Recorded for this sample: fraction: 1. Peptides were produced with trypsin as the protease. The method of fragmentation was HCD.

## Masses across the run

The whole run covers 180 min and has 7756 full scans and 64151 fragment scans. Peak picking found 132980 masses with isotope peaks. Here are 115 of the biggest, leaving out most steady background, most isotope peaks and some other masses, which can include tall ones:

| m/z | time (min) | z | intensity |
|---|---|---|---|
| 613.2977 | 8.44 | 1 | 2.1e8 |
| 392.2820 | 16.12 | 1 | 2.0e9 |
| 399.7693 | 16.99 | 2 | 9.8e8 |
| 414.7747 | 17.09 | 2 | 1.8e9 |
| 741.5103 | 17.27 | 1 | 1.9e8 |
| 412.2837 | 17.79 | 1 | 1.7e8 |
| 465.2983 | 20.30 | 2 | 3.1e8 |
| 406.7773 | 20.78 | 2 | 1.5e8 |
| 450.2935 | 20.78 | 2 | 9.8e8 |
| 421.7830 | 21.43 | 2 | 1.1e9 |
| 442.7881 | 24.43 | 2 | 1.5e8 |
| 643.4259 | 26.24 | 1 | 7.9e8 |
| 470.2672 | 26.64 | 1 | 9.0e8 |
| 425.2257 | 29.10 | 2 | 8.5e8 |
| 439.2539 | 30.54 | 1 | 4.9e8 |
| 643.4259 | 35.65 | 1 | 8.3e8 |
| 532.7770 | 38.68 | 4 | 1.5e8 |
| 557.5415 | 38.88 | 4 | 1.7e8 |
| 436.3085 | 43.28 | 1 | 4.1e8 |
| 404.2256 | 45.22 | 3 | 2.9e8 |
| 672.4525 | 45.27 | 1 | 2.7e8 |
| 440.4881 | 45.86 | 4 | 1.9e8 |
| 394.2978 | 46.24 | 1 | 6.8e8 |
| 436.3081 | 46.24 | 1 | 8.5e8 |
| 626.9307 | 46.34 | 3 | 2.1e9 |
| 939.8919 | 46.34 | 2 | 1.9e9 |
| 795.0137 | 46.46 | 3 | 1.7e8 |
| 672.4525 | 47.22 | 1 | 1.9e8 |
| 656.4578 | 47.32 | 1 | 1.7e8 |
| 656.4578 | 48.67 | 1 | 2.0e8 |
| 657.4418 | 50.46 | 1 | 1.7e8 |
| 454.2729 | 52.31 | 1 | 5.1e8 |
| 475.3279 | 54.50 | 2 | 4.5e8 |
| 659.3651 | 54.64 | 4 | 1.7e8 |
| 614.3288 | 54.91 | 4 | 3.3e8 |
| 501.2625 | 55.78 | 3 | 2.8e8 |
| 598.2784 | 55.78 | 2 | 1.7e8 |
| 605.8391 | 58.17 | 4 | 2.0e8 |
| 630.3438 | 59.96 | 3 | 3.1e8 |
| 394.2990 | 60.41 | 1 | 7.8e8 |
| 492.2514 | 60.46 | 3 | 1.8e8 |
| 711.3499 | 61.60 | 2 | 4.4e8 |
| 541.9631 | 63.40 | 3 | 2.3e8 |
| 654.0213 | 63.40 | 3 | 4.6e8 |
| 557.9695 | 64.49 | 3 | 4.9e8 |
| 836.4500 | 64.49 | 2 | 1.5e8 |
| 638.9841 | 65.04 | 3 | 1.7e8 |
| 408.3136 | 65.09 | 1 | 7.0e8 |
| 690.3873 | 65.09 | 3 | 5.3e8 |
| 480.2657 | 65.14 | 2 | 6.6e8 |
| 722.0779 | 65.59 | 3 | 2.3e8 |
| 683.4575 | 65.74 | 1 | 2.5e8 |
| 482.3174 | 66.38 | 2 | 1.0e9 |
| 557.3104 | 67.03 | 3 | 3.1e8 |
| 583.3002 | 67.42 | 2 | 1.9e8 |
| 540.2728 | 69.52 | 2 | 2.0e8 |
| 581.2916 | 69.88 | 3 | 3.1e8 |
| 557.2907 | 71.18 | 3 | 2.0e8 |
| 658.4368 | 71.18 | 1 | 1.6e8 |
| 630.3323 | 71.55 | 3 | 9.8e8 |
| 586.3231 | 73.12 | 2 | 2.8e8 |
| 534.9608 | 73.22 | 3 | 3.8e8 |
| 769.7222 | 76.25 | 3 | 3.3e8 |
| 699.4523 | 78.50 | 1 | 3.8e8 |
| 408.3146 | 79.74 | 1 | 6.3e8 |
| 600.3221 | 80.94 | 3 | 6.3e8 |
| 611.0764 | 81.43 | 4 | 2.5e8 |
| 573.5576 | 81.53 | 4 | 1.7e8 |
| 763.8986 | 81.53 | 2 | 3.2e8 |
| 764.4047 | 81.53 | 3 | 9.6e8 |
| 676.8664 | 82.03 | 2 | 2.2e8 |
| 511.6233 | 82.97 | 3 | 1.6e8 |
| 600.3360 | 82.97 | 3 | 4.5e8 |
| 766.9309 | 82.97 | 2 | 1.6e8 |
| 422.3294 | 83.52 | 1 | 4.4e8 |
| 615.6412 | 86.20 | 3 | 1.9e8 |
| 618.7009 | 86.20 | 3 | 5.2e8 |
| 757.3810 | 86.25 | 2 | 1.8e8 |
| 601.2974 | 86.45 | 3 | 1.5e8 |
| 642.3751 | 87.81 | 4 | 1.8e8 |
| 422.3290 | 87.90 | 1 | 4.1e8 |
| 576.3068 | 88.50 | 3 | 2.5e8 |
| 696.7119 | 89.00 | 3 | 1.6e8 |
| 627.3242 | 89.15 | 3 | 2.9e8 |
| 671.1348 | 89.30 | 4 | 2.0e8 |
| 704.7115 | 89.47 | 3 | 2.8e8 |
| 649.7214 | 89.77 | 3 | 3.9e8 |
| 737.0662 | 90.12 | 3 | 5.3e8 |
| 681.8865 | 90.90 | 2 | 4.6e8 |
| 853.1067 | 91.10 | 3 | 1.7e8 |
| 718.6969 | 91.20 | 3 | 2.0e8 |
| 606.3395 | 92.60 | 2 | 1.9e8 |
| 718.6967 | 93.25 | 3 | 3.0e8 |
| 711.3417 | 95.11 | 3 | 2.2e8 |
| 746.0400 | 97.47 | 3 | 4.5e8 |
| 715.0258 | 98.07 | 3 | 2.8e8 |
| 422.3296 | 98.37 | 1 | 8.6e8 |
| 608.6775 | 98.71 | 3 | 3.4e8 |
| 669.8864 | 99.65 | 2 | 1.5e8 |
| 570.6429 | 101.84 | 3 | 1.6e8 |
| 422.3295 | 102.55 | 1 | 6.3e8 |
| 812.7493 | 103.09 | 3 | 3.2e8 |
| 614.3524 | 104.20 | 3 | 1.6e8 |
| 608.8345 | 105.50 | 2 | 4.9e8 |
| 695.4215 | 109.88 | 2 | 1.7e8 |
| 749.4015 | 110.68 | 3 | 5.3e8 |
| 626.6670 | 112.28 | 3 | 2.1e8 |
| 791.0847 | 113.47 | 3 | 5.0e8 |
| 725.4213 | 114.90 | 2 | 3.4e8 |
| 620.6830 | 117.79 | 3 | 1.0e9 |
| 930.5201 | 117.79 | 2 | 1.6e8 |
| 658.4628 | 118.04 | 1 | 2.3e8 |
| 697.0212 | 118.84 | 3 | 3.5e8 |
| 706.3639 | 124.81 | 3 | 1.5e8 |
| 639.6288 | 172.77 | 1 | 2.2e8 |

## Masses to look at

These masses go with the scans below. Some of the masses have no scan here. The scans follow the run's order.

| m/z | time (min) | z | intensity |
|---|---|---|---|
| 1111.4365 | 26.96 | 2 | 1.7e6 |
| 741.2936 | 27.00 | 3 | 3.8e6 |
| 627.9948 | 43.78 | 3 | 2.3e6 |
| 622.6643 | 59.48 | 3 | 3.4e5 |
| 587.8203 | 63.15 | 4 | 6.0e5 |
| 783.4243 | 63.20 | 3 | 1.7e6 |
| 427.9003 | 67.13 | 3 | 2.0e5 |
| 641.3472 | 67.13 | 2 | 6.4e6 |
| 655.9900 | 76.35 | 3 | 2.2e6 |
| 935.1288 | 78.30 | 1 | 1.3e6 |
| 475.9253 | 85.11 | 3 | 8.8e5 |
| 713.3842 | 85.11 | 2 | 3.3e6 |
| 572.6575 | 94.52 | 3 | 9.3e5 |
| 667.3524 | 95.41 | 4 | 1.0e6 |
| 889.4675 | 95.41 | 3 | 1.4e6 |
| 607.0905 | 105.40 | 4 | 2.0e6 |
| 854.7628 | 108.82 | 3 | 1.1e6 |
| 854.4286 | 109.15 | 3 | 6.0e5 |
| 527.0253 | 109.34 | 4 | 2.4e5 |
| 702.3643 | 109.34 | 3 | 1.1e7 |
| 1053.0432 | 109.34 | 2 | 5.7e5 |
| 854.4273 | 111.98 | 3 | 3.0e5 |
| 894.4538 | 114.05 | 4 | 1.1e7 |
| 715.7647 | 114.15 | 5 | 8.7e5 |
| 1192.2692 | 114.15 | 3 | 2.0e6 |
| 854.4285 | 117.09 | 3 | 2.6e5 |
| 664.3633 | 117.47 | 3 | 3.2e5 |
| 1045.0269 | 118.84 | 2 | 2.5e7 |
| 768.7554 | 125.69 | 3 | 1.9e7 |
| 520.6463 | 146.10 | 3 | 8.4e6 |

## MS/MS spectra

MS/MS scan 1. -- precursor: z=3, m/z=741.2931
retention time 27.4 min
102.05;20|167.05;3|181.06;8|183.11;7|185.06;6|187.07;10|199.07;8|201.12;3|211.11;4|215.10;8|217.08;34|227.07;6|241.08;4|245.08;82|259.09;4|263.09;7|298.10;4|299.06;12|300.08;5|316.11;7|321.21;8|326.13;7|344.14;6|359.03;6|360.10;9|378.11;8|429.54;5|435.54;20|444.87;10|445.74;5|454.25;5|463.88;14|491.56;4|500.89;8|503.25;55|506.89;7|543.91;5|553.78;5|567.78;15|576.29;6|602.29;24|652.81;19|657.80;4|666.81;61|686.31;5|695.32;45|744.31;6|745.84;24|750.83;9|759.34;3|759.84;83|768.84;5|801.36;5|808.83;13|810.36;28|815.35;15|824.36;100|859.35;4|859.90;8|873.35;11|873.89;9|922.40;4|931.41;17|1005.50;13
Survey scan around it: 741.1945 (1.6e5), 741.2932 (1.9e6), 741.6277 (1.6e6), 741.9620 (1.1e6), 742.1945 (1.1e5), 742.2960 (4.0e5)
Best candidate: (tmtpro)-RGGGSGGGDES(ph)EGEEVDED - almost certain
Annotated peaks: 102.05 (E immonium), 187.07 (int EG), 215.10 (int VD), 241.08 (int EE-H2O), 245.08 (y2-H2O), 259.09 (int EE), 263.09 (y2), 298.10 (int EGE-H2O), 316.11 (int EGE), 326.13 (int EVD-H2O), 344.14 (int EVD), 360.10 (y3-H2O), 378.11 (y3), 445.74 (b8++), 503.25 (b9++), 567.78 (b10++), 602.29 (b11-H3PO4++), 666.81 (b12-H3PO4++), 695.32 (b13-H3PO4++), 744.31 (b13++), 759.84 (b14-H3PO4++), 808.83 (b14++), 824.36 (b15-H3PO4++), 873.35 (b15++), 873.89 (b16-H3PO4++), 931.41 (b17-H3PO4++), 1005.50 (b9)

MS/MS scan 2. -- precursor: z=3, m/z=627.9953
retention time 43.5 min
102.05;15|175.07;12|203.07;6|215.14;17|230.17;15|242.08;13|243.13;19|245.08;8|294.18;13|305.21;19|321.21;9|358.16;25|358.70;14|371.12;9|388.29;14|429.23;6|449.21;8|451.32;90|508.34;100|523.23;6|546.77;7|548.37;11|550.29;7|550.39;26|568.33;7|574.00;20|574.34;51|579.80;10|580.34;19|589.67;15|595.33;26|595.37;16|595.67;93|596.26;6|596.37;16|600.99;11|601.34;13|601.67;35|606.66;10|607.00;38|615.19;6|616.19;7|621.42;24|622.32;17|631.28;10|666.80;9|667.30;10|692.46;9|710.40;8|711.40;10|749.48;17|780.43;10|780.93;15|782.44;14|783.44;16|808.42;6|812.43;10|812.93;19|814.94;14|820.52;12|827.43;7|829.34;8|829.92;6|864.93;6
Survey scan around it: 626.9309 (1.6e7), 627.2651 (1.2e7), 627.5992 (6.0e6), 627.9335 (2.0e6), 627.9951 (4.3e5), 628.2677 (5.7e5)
Best candidate: (tmtpro)-RGS(ph)ETM(ox)AGAAVK(tmtpro) - almost certain
Annotated peaks: 102.05 (E immonium), 294.18 (b3-H3PO4++), 305.21 (cleaved tag), 358.70 (b4-H3PO4++), 449.21 (b5-H2O++), 451.32 (y1), 546.77 (b8-H3PO4++), 550.39 (y2), 595.33 (parent-H3PO4+++), 606.66 (parent-CH4SO+++), 621.42 (y3), 622.32 (parent-NH3+++), 631.28 (b9++), 666.80 (b10++), 667.30 (b10++ 13C), 692.46 (y4), 749.48 (y5), 820.52 (y6)

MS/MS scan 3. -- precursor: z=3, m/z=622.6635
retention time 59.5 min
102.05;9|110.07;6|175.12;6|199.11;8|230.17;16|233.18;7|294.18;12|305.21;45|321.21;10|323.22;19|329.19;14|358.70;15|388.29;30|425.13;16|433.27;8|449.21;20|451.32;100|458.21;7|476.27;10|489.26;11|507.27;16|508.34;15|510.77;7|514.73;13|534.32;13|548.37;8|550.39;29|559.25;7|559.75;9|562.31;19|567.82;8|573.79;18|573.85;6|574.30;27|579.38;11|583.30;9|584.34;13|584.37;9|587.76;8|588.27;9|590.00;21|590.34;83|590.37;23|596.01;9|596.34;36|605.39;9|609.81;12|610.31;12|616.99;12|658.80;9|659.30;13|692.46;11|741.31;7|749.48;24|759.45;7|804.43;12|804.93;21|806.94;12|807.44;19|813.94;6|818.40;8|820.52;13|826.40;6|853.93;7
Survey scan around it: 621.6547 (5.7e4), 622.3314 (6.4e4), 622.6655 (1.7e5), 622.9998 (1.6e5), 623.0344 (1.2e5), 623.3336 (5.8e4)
Relative to scan 2, this peptide measures about 16.00 Da lighter. The peaks in common include that scan's y1, y2, y4, y5 and y6. Shifted by that mass, divided by the ion's charge: that scan's b10++ to 658.80.
Best candidate: (tmtpro)-RGS(ph)ETMAGAAVK(tmtpro) - almost certain
Annotated peaks: 102.05 (E immonium), 294.18 (b3-H3PO4++), 305.21 (cleaved tag), 358.70 (b4-H3PO4++), 449.21 (b5-H2O++), 451.32 (y1), 458.21 (b5++), 514.73 (b6-H2O++), 550.39 (y2), 559.25 (b7++), 559.75 (b7++ 13C), 574.30 (b9-H3PO4++), 587.76 (b8++), 588.27 (b8++ 13C), 590.00 (parent-H3PO4+++), 609.81 (b10-H3PO4++), 610.31 (b10-H3PO4++ 13C), 658.80 (b10++), 659.30 (b10++ 13C), 692.46 (y4), 749.48 (y5), 820.52 (y6)

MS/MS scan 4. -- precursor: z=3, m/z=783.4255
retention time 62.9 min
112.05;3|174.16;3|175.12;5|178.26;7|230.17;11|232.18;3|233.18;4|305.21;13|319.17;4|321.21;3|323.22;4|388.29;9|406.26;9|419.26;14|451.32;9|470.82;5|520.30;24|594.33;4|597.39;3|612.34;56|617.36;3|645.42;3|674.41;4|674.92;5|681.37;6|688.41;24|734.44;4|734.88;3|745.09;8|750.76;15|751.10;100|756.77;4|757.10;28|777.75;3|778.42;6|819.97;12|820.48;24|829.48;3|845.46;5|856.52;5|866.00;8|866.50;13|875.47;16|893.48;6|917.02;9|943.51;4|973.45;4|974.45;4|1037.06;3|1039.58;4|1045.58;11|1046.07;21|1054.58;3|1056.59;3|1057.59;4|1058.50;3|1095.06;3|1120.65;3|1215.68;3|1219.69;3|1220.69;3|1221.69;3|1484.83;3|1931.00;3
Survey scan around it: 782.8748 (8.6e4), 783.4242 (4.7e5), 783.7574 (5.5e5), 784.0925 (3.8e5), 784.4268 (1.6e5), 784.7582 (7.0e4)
Best candidate: (tmtpro)-TNPPTQK(tmtpro)PPS(ph)PPVSGR - almost certain
Annotated peaks: 175.12 (y1), 305.21 (cleaved tag), 319.17 (y3), 406.26 (b1), 520.30 (b2), 594.33 (y6-H2O), 612.34 (y6), 617.36 (b3), 681.37 (y7-H3PO4), 688.41 (b7++), 750.76 (parent-H3PO4+++), 777.75 (parent-NH3+++), 778.42 (y8-H3PO4), 819.97 (b10-H3PO4++), 820.48 (b10-H3PO4++ 13C), 856.52 (int PPTQK(tmtpro)), 866.00 (y14-H3PO4++), 866.50 (y14-H3PO4++ 13C), 875.47 (y9-H3PO4), 917.02 (b12-H3PO4++), 943.51 (b6), 973.45 (y9), 974.45 (y9 13C)

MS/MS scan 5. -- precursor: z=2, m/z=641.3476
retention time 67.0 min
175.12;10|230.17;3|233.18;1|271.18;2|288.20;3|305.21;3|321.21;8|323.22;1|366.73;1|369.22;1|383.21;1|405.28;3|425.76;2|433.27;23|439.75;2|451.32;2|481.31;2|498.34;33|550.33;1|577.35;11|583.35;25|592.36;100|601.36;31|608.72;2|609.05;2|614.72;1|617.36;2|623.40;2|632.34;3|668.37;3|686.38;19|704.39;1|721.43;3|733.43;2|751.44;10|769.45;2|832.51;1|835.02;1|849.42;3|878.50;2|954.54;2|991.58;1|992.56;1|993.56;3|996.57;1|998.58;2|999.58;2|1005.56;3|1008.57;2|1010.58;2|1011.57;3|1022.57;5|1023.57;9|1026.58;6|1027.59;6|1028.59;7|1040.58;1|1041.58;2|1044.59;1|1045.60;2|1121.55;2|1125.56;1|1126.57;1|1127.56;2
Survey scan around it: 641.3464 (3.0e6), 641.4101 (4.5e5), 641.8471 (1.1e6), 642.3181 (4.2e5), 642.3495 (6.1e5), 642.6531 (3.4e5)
Best candidate: (tmtpro)-QPSS(ph)PLLR - almost certain
Annotated peaks: 175.12 (y1), 271.18 (y2-NH3), 288.20 (y2), 305.21 (cleaved tag), 405.28 (a1), 433.27 (b1), 481.31 (y4-NH3), 498.34 (y4), 592.36 (parent-H3PO4++), 617.36 (b3), 632.34 (parent-H2O++), 686.38 (b4-H3PO4), 751.44 (y7-H3PO4), 849.42 (y7)

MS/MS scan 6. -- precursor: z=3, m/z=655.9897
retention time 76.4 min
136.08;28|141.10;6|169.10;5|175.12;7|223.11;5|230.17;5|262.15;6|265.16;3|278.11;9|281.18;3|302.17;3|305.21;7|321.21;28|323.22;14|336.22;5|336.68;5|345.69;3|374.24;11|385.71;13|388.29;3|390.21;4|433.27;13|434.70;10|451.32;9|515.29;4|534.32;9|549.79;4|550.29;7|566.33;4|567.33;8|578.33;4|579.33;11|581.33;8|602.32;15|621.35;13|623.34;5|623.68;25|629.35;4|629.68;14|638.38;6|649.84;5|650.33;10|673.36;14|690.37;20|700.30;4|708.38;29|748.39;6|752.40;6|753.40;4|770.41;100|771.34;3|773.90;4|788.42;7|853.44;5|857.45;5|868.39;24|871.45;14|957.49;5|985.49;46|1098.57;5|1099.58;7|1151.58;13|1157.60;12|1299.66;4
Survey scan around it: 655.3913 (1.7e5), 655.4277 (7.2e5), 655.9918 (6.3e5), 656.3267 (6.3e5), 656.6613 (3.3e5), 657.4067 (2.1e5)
Best candidate: (tmtpro)-QTSSYNIPASAS(ph)ISR - highly likely; else (tmtpro)-QTSSYNIPASASIS(ph)R - less likely
Annotated peaks (top candidate): 136.08 (Y immonium), 141.10 (int PA-CO), 169.10 (int PA), 175.12 (y1), 262.15 (y2), 278.11 (int YN), 305.21 (cleaved tag), 385.71 (y8-H3PO4++), 433.27 (b1), 434.70 (y8++), 515.29 (y5-H3PO4), 534.32 (b2), 602.32 (y6-H3PO4), 621.35 (b3), 673.36 (y7-H3PO4), 690.37 (b4-H2O), 700.30 (y6), 708.38 (b4), 770.41 (y8-H3PO4), 771.34 (y7), 853.44 (b5-H2O), 868.39 (y8), 871.45 (b5), 957.49 (a6), 985.49 (b6), 1098.57 (b7), 1099.58 (b7 13C)

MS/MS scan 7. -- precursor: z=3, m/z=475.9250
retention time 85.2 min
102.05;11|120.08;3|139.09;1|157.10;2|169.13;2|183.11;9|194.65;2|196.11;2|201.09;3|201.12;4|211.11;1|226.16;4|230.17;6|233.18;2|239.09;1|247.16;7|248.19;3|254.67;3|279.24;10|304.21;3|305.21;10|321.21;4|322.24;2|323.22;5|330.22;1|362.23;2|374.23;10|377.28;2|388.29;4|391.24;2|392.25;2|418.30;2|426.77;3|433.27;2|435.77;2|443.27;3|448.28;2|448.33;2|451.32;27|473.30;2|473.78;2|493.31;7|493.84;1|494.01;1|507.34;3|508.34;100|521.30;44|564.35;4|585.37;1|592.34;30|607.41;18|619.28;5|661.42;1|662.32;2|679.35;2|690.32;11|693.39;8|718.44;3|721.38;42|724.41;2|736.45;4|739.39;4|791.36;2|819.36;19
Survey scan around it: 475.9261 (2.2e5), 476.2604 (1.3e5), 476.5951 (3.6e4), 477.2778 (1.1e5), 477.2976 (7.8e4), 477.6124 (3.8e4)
Best candidate: (tmtpro)-S(ph)FAEVGK(tmtpro) - highly likely
Annotated peaks: 102.05 (E immonium), 120.08 (F immonium), 157.10 (int VG), 201.09 (int AE), 226.16 (y1++), 254.67 (y2++), 304.21 (y3++), 305.21 (cleaved tag), 451.32 (y1), 508.34 (y2), 521.30 (b2-H3PO4), 592.34 (b3-H3PO4), 607.41 (y3), 619.28 (b2), 662.32 (a3), 690.32 (b3), 718.44 (y4-H2O), 721.38 (b4-H3PO4), 736.45 (y4), 791.36 (a4), 819.36 (b4)

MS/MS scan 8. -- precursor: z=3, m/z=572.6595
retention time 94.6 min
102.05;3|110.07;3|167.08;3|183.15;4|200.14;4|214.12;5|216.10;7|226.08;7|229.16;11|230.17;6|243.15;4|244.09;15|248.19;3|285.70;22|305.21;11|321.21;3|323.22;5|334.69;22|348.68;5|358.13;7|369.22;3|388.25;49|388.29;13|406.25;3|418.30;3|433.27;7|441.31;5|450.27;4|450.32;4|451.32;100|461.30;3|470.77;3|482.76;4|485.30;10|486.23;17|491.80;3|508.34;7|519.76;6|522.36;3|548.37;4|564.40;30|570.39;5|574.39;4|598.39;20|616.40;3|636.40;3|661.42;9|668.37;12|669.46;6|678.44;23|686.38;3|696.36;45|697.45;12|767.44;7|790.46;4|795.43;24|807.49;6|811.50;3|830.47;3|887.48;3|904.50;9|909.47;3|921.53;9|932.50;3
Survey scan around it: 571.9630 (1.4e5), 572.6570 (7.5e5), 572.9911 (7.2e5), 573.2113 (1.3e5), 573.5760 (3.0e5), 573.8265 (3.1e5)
Best candidate: (tmtpro)-T(ph)PLVNENLK(tmtpro) - almost certain
Annotated peaks: 102.05 (E immonium), 214.12 (int VN), 216.10 (int NE-CO), 226.08 (int NE-H2O), 244.09 (int NE), 305.21 (cleaved tag), 358.13 (int NEN), 451.32 (y1), 485.30 (b2-H3PO4), 486.23 (b1), 564.40 (y2), 598.39 (b3-H3PO4), 661.42 (y3-NH3), 668.37 (a3), 678.44 (y3), 696.36 (b3), 697.45 (b4-H3PO4), 767.44 (a4), 790.46 (y4-NH3), 795.43 (b4), 807.49 (y4), 811.50 (b5-H3PO4), 904.50 (y5-NH3), 909.47 (b5), 921.53 (y5)

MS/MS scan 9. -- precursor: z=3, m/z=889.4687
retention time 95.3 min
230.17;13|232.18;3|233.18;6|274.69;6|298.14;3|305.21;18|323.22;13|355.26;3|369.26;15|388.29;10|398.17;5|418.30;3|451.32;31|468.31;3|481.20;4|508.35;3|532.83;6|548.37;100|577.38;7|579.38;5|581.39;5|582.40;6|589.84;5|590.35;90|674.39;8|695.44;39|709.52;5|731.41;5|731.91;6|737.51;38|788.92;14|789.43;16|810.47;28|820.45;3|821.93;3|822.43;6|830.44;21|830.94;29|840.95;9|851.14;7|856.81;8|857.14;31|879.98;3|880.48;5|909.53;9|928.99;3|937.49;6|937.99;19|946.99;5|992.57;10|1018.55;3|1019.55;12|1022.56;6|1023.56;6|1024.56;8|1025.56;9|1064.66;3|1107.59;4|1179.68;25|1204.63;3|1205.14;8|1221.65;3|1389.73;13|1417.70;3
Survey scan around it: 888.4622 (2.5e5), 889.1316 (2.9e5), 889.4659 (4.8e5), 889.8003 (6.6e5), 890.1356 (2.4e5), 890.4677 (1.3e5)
Best candidate: (tmtpro)-K(tmtpro)PTEDPANDT(ph)VDFPK(tmtpro) - almost certain
Annotated peaks: 274.69 (y2++), 305.21 (cleaved tag), 369.26 (b1++), 398.17 (int DPAN), 451.32 (y1), 468.31 (b3++), 532.83 (b4++), 548.37 (y2), 590.35 (b5++), 674.39 (b7++), 695.44 (y3), 709.52 (a1), 731.41 (b8++), 731.91 (b8++ 13C), 737.51 (b1), 788.92 (b9++), 789.43 (b9++ 13C), 810.47 (y4), 830.44 (b10-H3PO4++), 830.94 (b10-H3PO4++ 13C), 856.81 (parent-H3PO4+++), 879.98 (b11-H3PO4++), 880.48 (b11-H3PO4++ 13C), 909.53 (y5), 937.49 (b12-H3PO4++), 992.57 (y6-H3PO4), 1064.66 (b4), 1107.59 (y7-H3PO4), 1179.68 (b5), 1221.65 (y8-H3PO4), 1389.73 (y10-H3PO4)

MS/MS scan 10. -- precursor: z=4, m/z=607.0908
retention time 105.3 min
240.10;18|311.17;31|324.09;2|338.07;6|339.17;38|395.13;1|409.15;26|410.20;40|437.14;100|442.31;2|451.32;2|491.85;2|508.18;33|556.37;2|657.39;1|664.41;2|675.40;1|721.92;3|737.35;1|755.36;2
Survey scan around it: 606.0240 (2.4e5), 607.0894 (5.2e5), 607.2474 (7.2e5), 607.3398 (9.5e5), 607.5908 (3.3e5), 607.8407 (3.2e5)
Best candidate: (tmtpro)-SLTS(ph)PLDDTEVK(tmtpro)K(tmtpro) - more likely than not; else (tmtpro)-S(ph)LTSPLDDTEVK(tmtpro)K(tmtpro) - less likely; else (tmtpro)-SLT(ph)SPLDDTEVK(tmtpro)K(tmtpro) - less likely
Annotated peaks (top candidate): 442.31 (y2++), 451.32 (y1), 491.85 (y3++), 556.37 (y4++), 664.41 (y6++), 675.40 (b4-H3PO4), 721.92 (y7++), 755.36 (b4-H2O)

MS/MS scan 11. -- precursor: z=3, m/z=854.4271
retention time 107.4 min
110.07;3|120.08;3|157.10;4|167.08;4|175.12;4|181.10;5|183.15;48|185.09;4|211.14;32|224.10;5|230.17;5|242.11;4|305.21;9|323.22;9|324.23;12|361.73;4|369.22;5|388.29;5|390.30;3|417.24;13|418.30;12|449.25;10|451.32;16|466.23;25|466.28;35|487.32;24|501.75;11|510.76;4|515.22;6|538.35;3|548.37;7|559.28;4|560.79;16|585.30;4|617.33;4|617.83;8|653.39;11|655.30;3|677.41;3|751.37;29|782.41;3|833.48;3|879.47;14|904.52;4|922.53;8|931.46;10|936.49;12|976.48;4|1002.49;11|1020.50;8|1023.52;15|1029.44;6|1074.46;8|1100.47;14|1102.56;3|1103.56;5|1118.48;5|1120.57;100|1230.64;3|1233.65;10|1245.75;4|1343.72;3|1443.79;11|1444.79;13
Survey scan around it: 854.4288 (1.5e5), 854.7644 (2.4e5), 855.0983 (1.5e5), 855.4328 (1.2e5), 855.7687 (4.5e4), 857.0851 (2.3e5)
Best candidate: (tmtpro)-LS(ph)PS(ph)PTAPILPSGPSTQPPPR - almost certain
Annotated peaks: 157.10 (int PS-CO), 167.08 (int PS-H2O), 175.12 (y1), 183.15 (int PI-CO), 185.09 (int PS), 211.14 (int PI), 224.10 (int PSG-H2O), 242.11 (int PSG), 305.21 (cleaved tag), 324.23 (int PIL), 369.22 (y3), 390.30 (a1), 418.30 (b1), 449.25 (y4-NH3), 466.28 (y4), 487.32 (b2-H3PO4), 560.79 (y11++), 585.30 (b2), 617.33 (y12++), 751.37 (b4-H3PO4), 782.41 (y7), 879.47 (y8), 931.46 (y18-H2O++), 936.49 (y9), 1020.50 (b7-H3PO4), 1023.52 (y10), 1029.44 (b6-H2O), 1100.47 (b7-H2O), 1102.56 (y11-H2O), 1118.48 (b7), 1120.57 (y11), 1230.64 (b9-H3PO4), 1233.65 (y12), 1343.72 (b10-H3PO4), 1443.79 (y14), 1444.79 (y14 13C)

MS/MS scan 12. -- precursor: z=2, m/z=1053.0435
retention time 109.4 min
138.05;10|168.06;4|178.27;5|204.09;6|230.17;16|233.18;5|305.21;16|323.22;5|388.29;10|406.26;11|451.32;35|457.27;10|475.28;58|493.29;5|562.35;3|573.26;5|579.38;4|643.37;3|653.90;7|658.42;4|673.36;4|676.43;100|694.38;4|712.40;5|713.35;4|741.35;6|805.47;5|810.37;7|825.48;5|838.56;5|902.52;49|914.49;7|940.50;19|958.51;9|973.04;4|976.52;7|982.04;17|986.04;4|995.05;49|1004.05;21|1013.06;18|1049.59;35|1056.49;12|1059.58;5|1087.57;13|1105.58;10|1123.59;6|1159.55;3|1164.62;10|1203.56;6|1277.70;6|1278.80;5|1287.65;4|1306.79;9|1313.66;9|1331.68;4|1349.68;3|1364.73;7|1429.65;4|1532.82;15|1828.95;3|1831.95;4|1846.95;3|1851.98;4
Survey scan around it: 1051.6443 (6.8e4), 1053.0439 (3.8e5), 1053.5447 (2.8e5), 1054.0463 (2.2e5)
Best candidate: (tmtpro)-TS(ph)PASLDFPEPQK(tmtpro) - almost certain
Annotated peaks: 305.21 (cleaved tag), 406.26 (b1), 451.32 (y1), 475.28 (b2-H3PO4), 562.35 (y2-NH3), 573.26 (b2), 579.38 (y2), 643.37 (b4-H3PO4), 658.42 (y3-H2O), 676.43 (y3), 713.35 (a4), 741.35 (b4), 805.47 (y4), 810.37 (b5-H2O), 902.52 (y5), 958.51 (b7-H3PO4), 1004.05 (parent-H3PO4++), 1049.59 (y6), 1056.49 (b7), 1105.58 (b8-H3PO4), 1164.62 (y7), 1203.56 (b8), 1277.70 (y8), 1331.68 (b10-H3PO4), 1364.73 (y9), 1429.65 (b10), 1532.82 (y11)

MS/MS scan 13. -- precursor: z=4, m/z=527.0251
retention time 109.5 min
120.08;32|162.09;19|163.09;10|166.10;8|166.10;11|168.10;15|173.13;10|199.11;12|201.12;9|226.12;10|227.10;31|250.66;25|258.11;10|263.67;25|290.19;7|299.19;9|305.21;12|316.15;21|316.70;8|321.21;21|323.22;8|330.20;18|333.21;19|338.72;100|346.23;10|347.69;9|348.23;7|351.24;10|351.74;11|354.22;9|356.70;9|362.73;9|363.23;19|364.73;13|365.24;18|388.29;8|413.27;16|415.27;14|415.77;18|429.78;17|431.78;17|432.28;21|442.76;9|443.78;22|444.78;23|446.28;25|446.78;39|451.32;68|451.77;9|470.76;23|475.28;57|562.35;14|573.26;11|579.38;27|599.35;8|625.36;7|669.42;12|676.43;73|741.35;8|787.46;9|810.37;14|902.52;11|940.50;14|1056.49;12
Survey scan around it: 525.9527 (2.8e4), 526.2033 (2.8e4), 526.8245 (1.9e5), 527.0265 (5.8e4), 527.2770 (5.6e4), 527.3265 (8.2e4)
The same neutral mass as scan 12, at another charge and at about the same time. Recurring here: that scan's b2, b4, b7, y1, y2, y3 and y5.
Best candidate: (tmtpro)-TS(ph)PASLDFPEPQK(tmtpro) - highly likely; else (tmtpro)-T(ph)SPASLDFPEPQK(tmtpro) - less likely
Annotated peaks (top candidate): 120.08 (F immonium), 173.13 (int SL-CO), 199.11 (int PE-CO), 201.12 (int SL), 226.12 (int PQ), 227.10 (int PE), 290.19 (y2++), 305.21 (cleaved tag), 316.15 (int SLD), 330.20 (y3-NH3++), 338.72 (y3++), 442.76 (y5-H2O++), 451.32 (y1), 451.77 (y5++), 475.28 (b2-H3PO4), 562.35 (y2-NH3), 573.26 (b2), 579.38 (y2), 676.43 (y3), 741.35 (b4), 787.46 (y4-H2O), 810.37 (b5-H2O), 902.52 (y5), 1056.49 (b7)

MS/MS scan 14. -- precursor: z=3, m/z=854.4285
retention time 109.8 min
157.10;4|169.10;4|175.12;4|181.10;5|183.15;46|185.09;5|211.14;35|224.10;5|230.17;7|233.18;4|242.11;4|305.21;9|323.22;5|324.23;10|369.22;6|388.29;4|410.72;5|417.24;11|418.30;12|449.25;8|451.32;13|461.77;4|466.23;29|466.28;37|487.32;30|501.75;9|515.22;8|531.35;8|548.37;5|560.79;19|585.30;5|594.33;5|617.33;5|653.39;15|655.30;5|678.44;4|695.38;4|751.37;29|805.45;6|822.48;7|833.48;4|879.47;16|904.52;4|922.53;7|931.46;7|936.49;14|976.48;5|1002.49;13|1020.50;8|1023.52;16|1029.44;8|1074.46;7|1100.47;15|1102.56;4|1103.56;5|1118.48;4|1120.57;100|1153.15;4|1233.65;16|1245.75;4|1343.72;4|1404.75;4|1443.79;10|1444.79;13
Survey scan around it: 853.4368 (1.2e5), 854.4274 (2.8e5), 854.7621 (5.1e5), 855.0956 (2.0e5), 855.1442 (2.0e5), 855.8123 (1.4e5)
Same precursor as scan 11, but 2 min later. Recurring here: that scan's y8, y9, y10, y11, y11++, y12, y12++ and y14.
Best candidate: (tmtpro)-LS(ph)PS(ph)PTAPILPSGPSTQPPPR - almost certain
Annotated peaks: 157.10 (int PS-CO), 169.10 (int AP), 175.12 (y1), 183.15 (int PI-CO), 185.09 (int PS), 211.14 (int PI), 224.10 (int PSG-H2O), 242.11 (int PSG), 305.21 (cleaved tag), 324.23 (int PIL), 369.22 (y3), 418.30 (b1), 449.25 (y4-NH3), 466.28 (y4), 487.32 (b2-H3PO4), 560.79 (y11++), 585.30 (b2), 594.33 (y5), 617.33 (y12++), 695.38 (y6), 751.37 (b4-H3PO4), 879.47 (y8), 931.46 (y18-H2O++), 936.49 (y9), 1020.50 (b7-H3PO4), 1023.52 (y10), 1029.44 (b6-H2O), 1100.47 (b7-H2O), 1102.56 (y11-H2O), 1103.56 (y11-H2O 13C), 1118.48 (b7), 1120.57 (y11), 1233.65 (y12), 1343.72 (b10-H3PO4), 1443.79 (y14), 1444.79 (y14 13C)

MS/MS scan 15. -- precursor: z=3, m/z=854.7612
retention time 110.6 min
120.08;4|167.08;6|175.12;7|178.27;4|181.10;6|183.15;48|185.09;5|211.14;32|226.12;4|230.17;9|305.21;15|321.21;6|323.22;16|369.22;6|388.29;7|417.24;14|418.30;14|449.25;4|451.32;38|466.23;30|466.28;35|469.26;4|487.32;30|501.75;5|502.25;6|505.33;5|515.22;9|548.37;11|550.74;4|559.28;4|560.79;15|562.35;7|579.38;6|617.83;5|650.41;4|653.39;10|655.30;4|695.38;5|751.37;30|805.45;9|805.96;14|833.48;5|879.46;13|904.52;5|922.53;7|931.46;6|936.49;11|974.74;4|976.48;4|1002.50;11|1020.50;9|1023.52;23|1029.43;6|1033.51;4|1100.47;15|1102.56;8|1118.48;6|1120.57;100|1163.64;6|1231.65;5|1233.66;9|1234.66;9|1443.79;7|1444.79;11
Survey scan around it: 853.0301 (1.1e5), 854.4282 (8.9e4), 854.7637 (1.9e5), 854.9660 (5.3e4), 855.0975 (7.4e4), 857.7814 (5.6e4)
Best candidate: (tmtpro)-LS(ph)PS(ph)PTAPILPSGPSTQPPPR at M+1 - almost certain
Annotated peaks: 167.08 (int PS-H2O), 175.12 (y1), 183.15 (int PI-CO), 185.09 (int PS), 211.14 (int PI), 226.12 (int QP), 305.21 (cleaved tag), 369.22 (y3), 418.30 (b1), 449.25 (y4-NH3), 466.28 (y4), 487.32 (b2-H3PO4), 560.79 (y11++), 695.38 (y6), 751.37 (b4-H3PO4), 879.46 (y8), 931.46 (y18-H2O++), 936.49 (y9), 1020.50 (b7-H3PO4), 1023.52 (y10), 1029.43 (b6-H2O), 1100.47 (b7-H2O), 1102.56 (y11-H2O), 1118.48 (b7), 1120.57 (y11), 1233.66 (y12), 1234.66 (y12 13C), 1443.79 (y14), 1444.79 (y14 13C)

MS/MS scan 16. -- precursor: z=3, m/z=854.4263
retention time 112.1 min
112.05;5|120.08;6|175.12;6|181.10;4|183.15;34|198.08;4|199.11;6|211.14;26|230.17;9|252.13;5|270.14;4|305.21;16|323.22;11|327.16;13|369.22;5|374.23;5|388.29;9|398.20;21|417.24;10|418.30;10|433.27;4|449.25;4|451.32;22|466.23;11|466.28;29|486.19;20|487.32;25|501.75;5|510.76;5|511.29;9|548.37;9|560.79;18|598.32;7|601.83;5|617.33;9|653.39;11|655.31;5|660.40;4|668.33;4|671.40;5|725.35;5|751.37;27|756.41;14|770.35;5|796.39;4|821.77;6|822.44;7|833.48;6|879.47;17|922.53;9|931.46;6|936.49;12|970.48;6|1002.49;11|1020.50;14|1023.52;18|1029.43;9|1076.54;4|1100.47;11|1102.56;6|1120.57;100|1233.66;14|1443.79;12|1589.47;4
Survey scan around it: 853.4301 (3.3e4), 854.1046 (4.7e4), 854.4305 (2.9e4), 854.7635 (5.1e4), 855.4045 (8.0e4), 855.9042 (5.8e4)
The same precursor as scan 11, but 5 min later. The peaks in common include scan 11's y8, y9, y10, y11, y11++, y12, y12++ and y14.
Best candidate: (tmtpro)-LS(ph)PS(ph)PTAPILPSGPSTQPPPR - highly likely; else (tmtpro)-LS(ph)PSPT(ph)APILPSGPSTQPPPR - less likely
Annotated peaks (top candidate): 175.12 (y1), 181.10 (int PT-H2O), 183.15 (int PI-CO), 199.11 (int PT), 211.14 (int PI), 252.13 (int PTA-H2O), 270.14 (int PTA), 305.21 (cleaved tag), 327.16 (int TQP), 369.22 (y3), 418.30 (b1), 449.25 (y4-NH3), 466.28 (y4), 487.32 (b2-H3PO4), 560.79 (y11++), 617.33 (y12++), 751.37 (b4-H3PO4), 821.77 (parent-H3PO4+++), 879.47 (y8), 931.46 (y18-H2O++), 936.49 (y9), 1020.50 (b7-H3PO4), 1023.52 (y10), 1029.43 (b6-H2O), 1100.47 (b7-H2O), 1102.56 (y11-H2O), 1120.57 (y11), 1233.66 (y12), 1443.79 (y14)

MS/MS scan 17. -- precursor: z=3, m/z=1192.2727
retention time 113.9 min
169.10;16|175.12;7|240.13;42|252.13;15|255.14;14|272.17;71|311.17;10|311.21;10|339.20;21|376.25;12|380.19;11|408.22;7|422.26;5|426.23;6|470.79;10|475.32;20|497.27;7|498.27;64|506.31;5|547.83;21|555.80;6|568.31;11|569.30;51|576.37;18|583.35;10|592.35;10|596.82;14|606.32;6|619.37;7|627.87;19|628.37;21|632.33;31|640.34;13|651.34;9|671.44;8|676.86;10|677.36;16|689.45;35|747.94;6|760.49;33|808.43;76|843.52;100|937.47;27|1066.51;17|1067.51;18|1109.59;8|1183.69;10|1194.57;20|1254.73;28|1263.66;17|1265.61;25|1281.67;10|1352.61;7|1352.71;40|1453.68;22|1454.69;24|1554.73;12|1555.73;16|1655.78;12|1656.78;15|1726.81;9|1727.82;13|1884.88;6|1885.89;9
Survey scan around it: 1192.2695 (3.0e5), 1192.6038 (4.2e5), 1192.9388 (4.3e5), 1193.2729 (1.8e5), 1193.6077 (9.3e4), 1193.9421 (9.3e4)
Best candidate: (tmtpro)-AVTIAT(ph)PATAAPAAVSAATTTSAQEEPAAAPEPR - almost certain
Annotated peaks: 169.10 (int PA), 175.12 (y1), 240.13 (int AAP), 255.14 (y2-NH3), 272.17 (y2), 311.17 (int AAPA), 339.20 (int PAAV), 376.25 (b1), 408.22 (int PAAAP), 426.23 (int PAAVS), 475.32 (b2), 497.27 (int PAAVSA), 498.27 (y4), 569.30 (y5), 576.37 (b3), 640.34 (y6), 671.44 (b4-H2O), 689.45 (b4), 760.49 (b5), 808.43 (y8), 843.52 (b6-H3PO4), 937.47 (y9), 1066.51 (y10), 1067.51 (y10 13C), 1109.59 (b8), 1183.69 (b10-H3PO4), 1194.57 (y11), 1254.73 (b11-H3PO4), 1263.66 (b10-H2O), 1265.61 (y12), 1281.67 (b10), 1352.71 (b11), 1453.68 (y14), 1454.69 (y14 13C), 1554.73 (y15), 1555.73 (y15 13C), 1655.78 (y16), 1656.78 (y16 13C), 1726.81 (y17), 1727.82 (y17 13C), 1884.88 (y19), 1885.89 (y19 13C)

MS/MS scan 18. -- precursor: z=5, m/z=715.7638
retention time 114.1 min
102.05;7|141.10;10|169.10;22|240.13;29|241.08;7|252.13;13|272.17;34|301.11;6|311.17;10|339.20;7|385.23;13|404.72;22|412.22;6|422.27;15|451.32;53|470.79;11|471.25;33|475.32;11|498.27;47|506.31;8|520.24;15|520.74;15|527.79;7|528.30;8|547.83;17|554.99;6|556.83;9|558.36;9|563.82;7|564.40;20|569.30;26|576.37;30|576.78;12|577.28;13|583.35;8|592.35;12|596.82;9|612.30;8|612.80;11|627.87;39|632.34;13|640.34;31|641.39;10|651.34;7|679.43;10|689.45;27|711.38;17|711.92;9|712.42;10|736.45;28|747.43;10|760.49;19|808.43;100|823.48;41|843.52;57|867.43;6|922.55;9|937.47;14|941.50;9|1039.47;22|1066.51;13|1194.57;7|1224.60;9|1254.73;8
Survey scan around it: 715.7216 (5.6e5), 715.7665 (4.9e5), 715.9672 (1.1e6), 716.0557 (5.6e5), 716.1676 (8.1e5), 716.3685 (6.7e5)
The same neutral mass as scan 17, in a different charge state and at about the same time. Shared peaks include that scan's y2, y4, y5, y6, y8, y9, y10 and y11.
Best candidate: (tmtpro)-AVTIAT(ph)PATAAPAAVSAATTTSAQEEPAAAPEPR - highly likely
Annotated peaks: 102.05 (E immonium), 141.10 (int PA-CO), 169.10 (int PA), 240.13 (int AAP), 272.17 (y2), 311.17 (int AAPA), 339.20 (int PAAV), 404.72 (y8++), 412.22 (int PATAA), 475.32 (b2), 498.27 (y4), 558.36 (b3-H2O), 569.30 (y5), 576.37 (b3), 640.34 (y6), 689.45 (b4), 711.38 (y7), 760.49 (b5), 808.43 (y8), 843.52 (b6-H3PO4), 937.47 (y9), 941.50 (b6), 1066.51 (y10), 1194.57 (y11), 1224.60 (y26-H2O++), 1254.73 (b11-H3PO4)

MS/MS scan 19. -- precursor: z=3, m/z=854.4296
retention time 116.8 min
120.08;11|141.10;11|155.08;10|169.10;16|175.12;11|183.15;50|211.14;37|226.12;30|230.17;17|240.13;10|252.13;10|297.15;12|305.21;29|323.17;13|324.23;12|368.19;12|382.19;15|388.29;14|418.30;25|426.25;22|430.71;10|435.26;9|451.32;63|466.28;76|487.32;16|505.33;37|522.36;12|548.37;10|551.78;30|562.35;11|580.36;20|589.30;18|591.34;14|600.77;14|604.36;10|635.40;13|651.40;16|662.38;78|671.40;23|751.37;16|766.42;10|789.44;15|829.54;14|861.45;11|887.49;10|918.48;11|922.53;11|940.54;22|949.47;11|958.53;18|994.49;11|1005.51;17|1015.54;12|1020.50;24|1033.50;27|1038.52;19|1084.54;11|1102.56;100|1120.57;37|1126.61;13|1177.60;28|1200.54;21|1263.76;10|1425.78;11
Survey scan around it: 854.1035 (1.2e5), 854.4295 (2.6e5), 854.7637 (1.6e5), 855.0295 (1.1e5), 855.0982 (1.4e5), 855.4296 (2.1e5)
The same precursor as scan 14, but 7 min later. A modification may sit on another residue here, which would move the fragments between the two sites. The peaks in common include that scan's b1, y1 and y4.
Best candidate: (tmtpro)-LSPS(ph)PTAPILPSGPS(ph)TQPPPR - about even; else (tmtpro)-LSPS(ph)PTAPILPSGPST(ph)QPPPR - less likely; else (tmtpro)-LS(ph)PSPTAPILPSGPS(ph)TQPPPR - less likely
Annotated peaks (top candidate): 175.12 (y1), 305.21 (cleaved tag), 323.17 (int QPP), 324.23 (int PIL), 418.30 (b1), 466.28 (y4), 487.32 (b2-H2O), 505.33 (b2), 551.78 (y11-H3PO4++), 600.77 (y11++), 671.40 (b4-H3PO4), 751.37 (b4-H2O), 861.45 (y8-H3PO4), 918.48 (y9-H3PO4), 940.54 (b7-H3PO4), 949.47 (b6-H2O), 1005.51 (y10-H3PO4), 1020.50 (b7-H2O), 1038.52 (b7), 1102.56 (y11-H3PO4), 1200.54 (y11), 1263.76 (b10-H3PO4), 1425.78 (y14-H3PO4)

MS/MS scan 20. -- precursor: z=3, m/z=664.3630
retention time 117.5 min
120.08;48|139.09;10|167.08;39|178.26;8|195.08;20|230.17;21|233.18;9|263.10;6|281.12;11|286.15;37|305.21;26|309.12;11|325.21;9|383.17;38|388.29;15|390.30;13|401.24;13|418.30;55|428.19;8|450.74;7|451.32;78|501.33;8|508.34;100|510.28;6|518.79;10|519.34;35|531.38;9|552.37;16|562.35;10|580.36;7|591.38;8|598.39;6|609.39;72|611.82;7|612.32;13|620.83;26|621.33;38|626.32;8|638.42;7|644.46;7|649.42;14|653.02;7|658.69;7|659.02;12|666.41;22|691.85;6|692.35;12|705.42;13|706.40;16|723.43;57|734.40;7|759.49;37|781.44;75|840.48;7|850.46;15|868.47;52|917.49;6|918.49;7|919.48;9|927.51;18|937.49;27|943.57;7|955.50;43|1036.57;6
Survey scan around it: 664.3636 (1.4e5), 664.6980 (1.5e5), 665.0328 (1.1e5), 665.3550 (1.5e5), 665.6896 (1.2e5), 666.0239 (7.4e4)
Best candidate: (tmtpro)-LTFDSSFS(-h2o)PNTGK(tmtpro) - more likely than not; else (tmtpro)-LTFDSS(-h2o)FSPNTGK(tmtpro) - less likely
Annotated peaks (top candidate): 120.08 (F immonium), 139.09 (int S(-h2o)P-CO), 167.08 (int S(-h2o)P), 263.10 (int FD), 281.12 (int S(-h2o)PN), 305.21 (cleaved tag), 390.30 (a1), 418.30 (b1), 428.19 (int FS(-h2o)PN), 451.32 (y1), 501.33 (b2-H2O), 508.34 (y2), 518.79 (y7++), 519.34 (b2), 591.38 (y3-H2O), 609.39 (y3), 638.42 (a3), 658.69 (parent-NH3+++), 659.02 (parent-NH3+++ 13C), 666.41 (b3), 705.42 (y4-H2O), 706.40 (y4-NH3), 723.43 (y4), 781.44 (b4), 840.48 (a5), 850.46 (b5-H2O), 868.47 (b5), 927.51 (a6), 937.49 (b6-H2O), 955.50 (b6), 1036.57 (y7)

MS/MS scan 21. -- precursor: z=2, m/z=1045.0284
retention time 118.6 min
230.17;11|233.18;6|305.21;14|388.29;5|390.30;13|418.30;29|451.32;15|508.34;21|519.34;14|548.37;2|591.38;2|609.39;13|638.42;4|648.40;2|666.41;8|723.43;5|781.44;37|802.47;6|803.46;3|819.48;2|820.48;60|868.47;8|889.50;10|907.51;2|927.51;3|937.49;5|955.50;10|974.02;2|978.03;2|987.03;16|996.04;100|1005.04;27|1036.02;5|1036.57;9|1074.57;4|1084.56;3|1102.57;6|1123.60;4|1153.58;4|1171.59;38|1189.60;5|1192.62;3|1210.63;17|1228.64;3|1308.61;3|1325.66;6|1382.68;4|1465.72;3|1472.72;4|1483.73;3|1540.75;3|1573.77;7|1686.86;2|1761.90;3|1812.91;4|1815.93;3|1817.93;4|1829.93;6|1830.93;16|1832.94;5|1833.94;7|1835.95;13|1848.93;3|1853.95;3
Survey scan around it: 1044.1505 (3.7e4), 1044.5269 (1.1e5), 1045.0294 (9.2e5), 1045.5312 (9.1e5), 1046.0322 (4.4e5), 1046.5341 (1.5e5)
Best candidate: no peptide assigned

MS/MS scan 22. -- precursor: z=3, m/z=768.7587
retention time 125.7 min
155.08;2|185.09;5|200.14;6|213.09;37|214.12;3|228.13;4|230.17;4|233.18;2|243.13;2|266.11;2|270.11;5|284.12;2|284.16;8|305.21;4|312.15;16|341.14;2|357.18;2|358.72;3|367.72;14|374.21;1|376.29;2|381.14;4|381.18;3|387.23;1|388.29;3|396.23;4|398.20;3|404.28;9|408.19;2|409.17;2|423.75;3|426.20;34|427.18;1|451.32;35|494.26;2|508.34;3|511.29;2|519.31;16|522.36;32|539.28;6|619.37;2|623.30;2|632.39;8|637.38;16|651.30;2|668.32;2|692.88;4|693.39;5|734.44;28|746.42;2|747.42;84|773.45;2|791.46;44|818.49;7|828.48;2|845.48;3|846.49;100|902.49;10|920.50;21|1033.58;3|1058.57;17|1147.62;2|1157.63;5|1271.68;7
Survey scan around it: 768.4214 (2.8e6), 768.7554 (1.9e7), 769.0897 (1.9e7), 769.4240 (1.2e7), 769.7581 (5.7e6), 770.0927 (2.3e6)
Best candidate: unidentified

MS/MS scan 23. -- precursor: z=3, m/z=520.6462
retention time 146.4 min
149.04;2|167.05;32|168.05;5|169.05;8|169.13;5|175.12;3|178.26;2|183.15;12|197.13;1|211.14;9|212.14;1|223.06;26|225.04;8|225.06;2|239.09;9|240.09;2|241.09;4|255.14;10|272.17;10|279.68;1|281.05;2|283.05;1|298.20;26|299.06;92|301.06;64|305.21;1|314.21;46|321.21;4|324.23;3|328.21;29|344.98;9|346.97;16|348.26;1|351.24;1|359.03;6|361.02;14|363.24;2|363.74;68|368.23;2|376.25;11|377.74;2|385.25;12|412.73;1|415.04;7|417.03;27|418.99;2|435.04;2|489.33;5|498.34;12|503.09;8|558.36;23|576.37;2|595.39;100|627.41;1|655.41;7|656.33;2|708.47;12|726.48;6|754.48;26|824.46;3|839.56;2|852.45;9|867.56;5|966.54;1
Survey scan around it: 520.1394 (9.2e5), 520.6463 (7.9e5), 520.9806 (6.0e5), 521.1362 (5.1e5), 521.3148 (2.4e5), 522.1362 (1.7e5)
Best candidate: (tmtpro)-ALS(ph)PVIPIIPR - about even; else (tmtpro)-ALS(ph)PVIPLIPR - about even
Annotated peaks (top candidate): 175.12 (y1), 255.14 (y2-NH3), 272.17 (y2), 298.20 (y5++), 305.21 (cleaved tag), 324.23 (int IPI), 348.26 (a1), 368.23 (y3-NH3), 376.25 (b1), 385.25 (y3), 489.33 (b2), 498.34 (y4), 558.36 (b3-H3PO4), 595.39 (y5), 655.41 (b4-H3PO4), 656.33 (b3), 708.47 (y6), 754.48 (b5-H3PO4), 824.46 (a5), 852.45 (b5), 867.56 (b6-H3PO4)

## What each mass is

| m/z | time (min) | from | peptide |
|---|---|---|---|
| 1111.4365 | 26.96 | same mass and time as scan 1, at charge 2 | (tmtpro)-RGGGSGGGDES(ph)EGEEVDED |
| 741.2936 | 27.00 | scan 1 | (tmtpro)-RGGGSGGGDES(ph)EGEEVDED |
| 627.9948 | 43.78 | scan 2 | (tmtpro)-RGS(ph)ETM(ox)AGAAVK(tmtpro) |
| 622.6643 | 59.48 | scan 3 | (tmtpro)-RGS(ph)ETMAGAAVK(tmtpro) |
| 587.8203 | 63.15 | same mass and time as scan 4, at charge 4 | (tmtpro)-TNPPTQK(tmtpro)PPS(ph)PPVSGR |
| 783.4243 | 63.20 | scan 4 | (tmtpro)-TNPPTQK(tmtpro)PPS(ph)PPVSGR |
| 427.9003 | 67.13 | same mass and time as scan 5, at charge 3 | (tmtpro)-QPSS(ph)PLLR |
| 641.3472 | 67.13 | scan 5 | (tmtpro)-QPSS(ph)PLLR |
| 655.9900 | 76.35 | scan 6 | (tmtpro)-QTSSYNIPASAS(ph)ISR (site uncertain) |
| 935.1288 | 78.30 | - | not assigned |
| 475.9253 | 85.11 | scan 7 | (tmtpro)-S(ph)FAEVGK(tmtpro) |
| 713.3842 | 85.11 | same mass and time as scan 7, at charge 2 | (tmtpro)-S(ph)FAEVGK(tmtpro) |
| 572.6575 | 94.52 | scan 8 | (tmtpro)-T(ph)PLVNENLK(tmtpro) |
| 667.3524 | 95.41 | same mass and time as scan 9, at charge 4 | (tmtpro)-K(tmtpro)PTEDPANDT(ph)VDFPK(tmtpro) |
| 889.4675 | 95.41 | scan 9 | (tmtpro)-K(tmtpro)PTEDPANDT(ph)VDFPK(tmtpro) |
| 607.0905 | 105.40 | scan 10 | (tmtpro)-SLTS(ph)PLDDTEVK(tmtpro)K(tmtpro) (site uncertain) |
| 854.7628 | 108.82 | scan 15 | (tmtpro)-LS(ph)PS(ph)PTAPILPSGPSTQPPPR at M+1 |
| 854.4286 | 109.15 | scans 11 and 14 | (tmtpro)-LS(ph)PS(ph)PTAPILPSGPSTQPPPR |
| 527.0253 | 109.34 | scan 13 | (tmtpro)-TS(ph)PASLDFPEPQK(tmtpro) (site uncertain) |
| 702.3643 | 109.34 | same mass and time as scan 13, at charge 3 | (tmtpro)-TS(ph)PASLDFPEPQK(tmtpro) (site uncertain) |
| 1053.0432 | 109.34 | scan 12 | (tmtpro)-TS(ph)PASLDFPEPQK(tmtpro) |
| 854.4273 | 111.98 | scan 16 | (tmtpro)-LS(ph)PS(ph)PTAPILPSGPSTQPPPR (site uncertain) |
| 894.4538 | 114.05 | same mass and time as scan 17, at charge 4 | (tmtpro)-AVTIAT(ph)PATAAPAAVSAATTTSAQEEPAAAPEPR |
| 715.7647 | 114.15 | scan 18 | (tmtpro)-AVTIAT(ph)PATAAPAAVSAATTTSAQEEPAAAPEPR |
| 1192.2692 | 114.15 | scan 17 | (tmtpro)-AVTIAT(ph)PATAAPAAVSAATTTSAQEEPAAAPEPR |
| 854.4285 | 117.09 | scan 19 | (tmtpro)-LSPS(ph)PTAPILPSGPS(ph)TQPPPR (site uncertain) |
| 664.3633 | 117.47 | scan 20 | (tmtpro)-LTFDSSFS(-h2o)PNTGK(tmtpro) (site uncertain) |
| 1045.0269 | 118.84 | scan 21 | not assigned |
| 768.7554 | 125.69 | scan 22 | not assigned |
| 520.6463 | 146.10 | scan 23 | (tmtpro)-ALS(ph)PVIPIIPR (I or L uncertain) |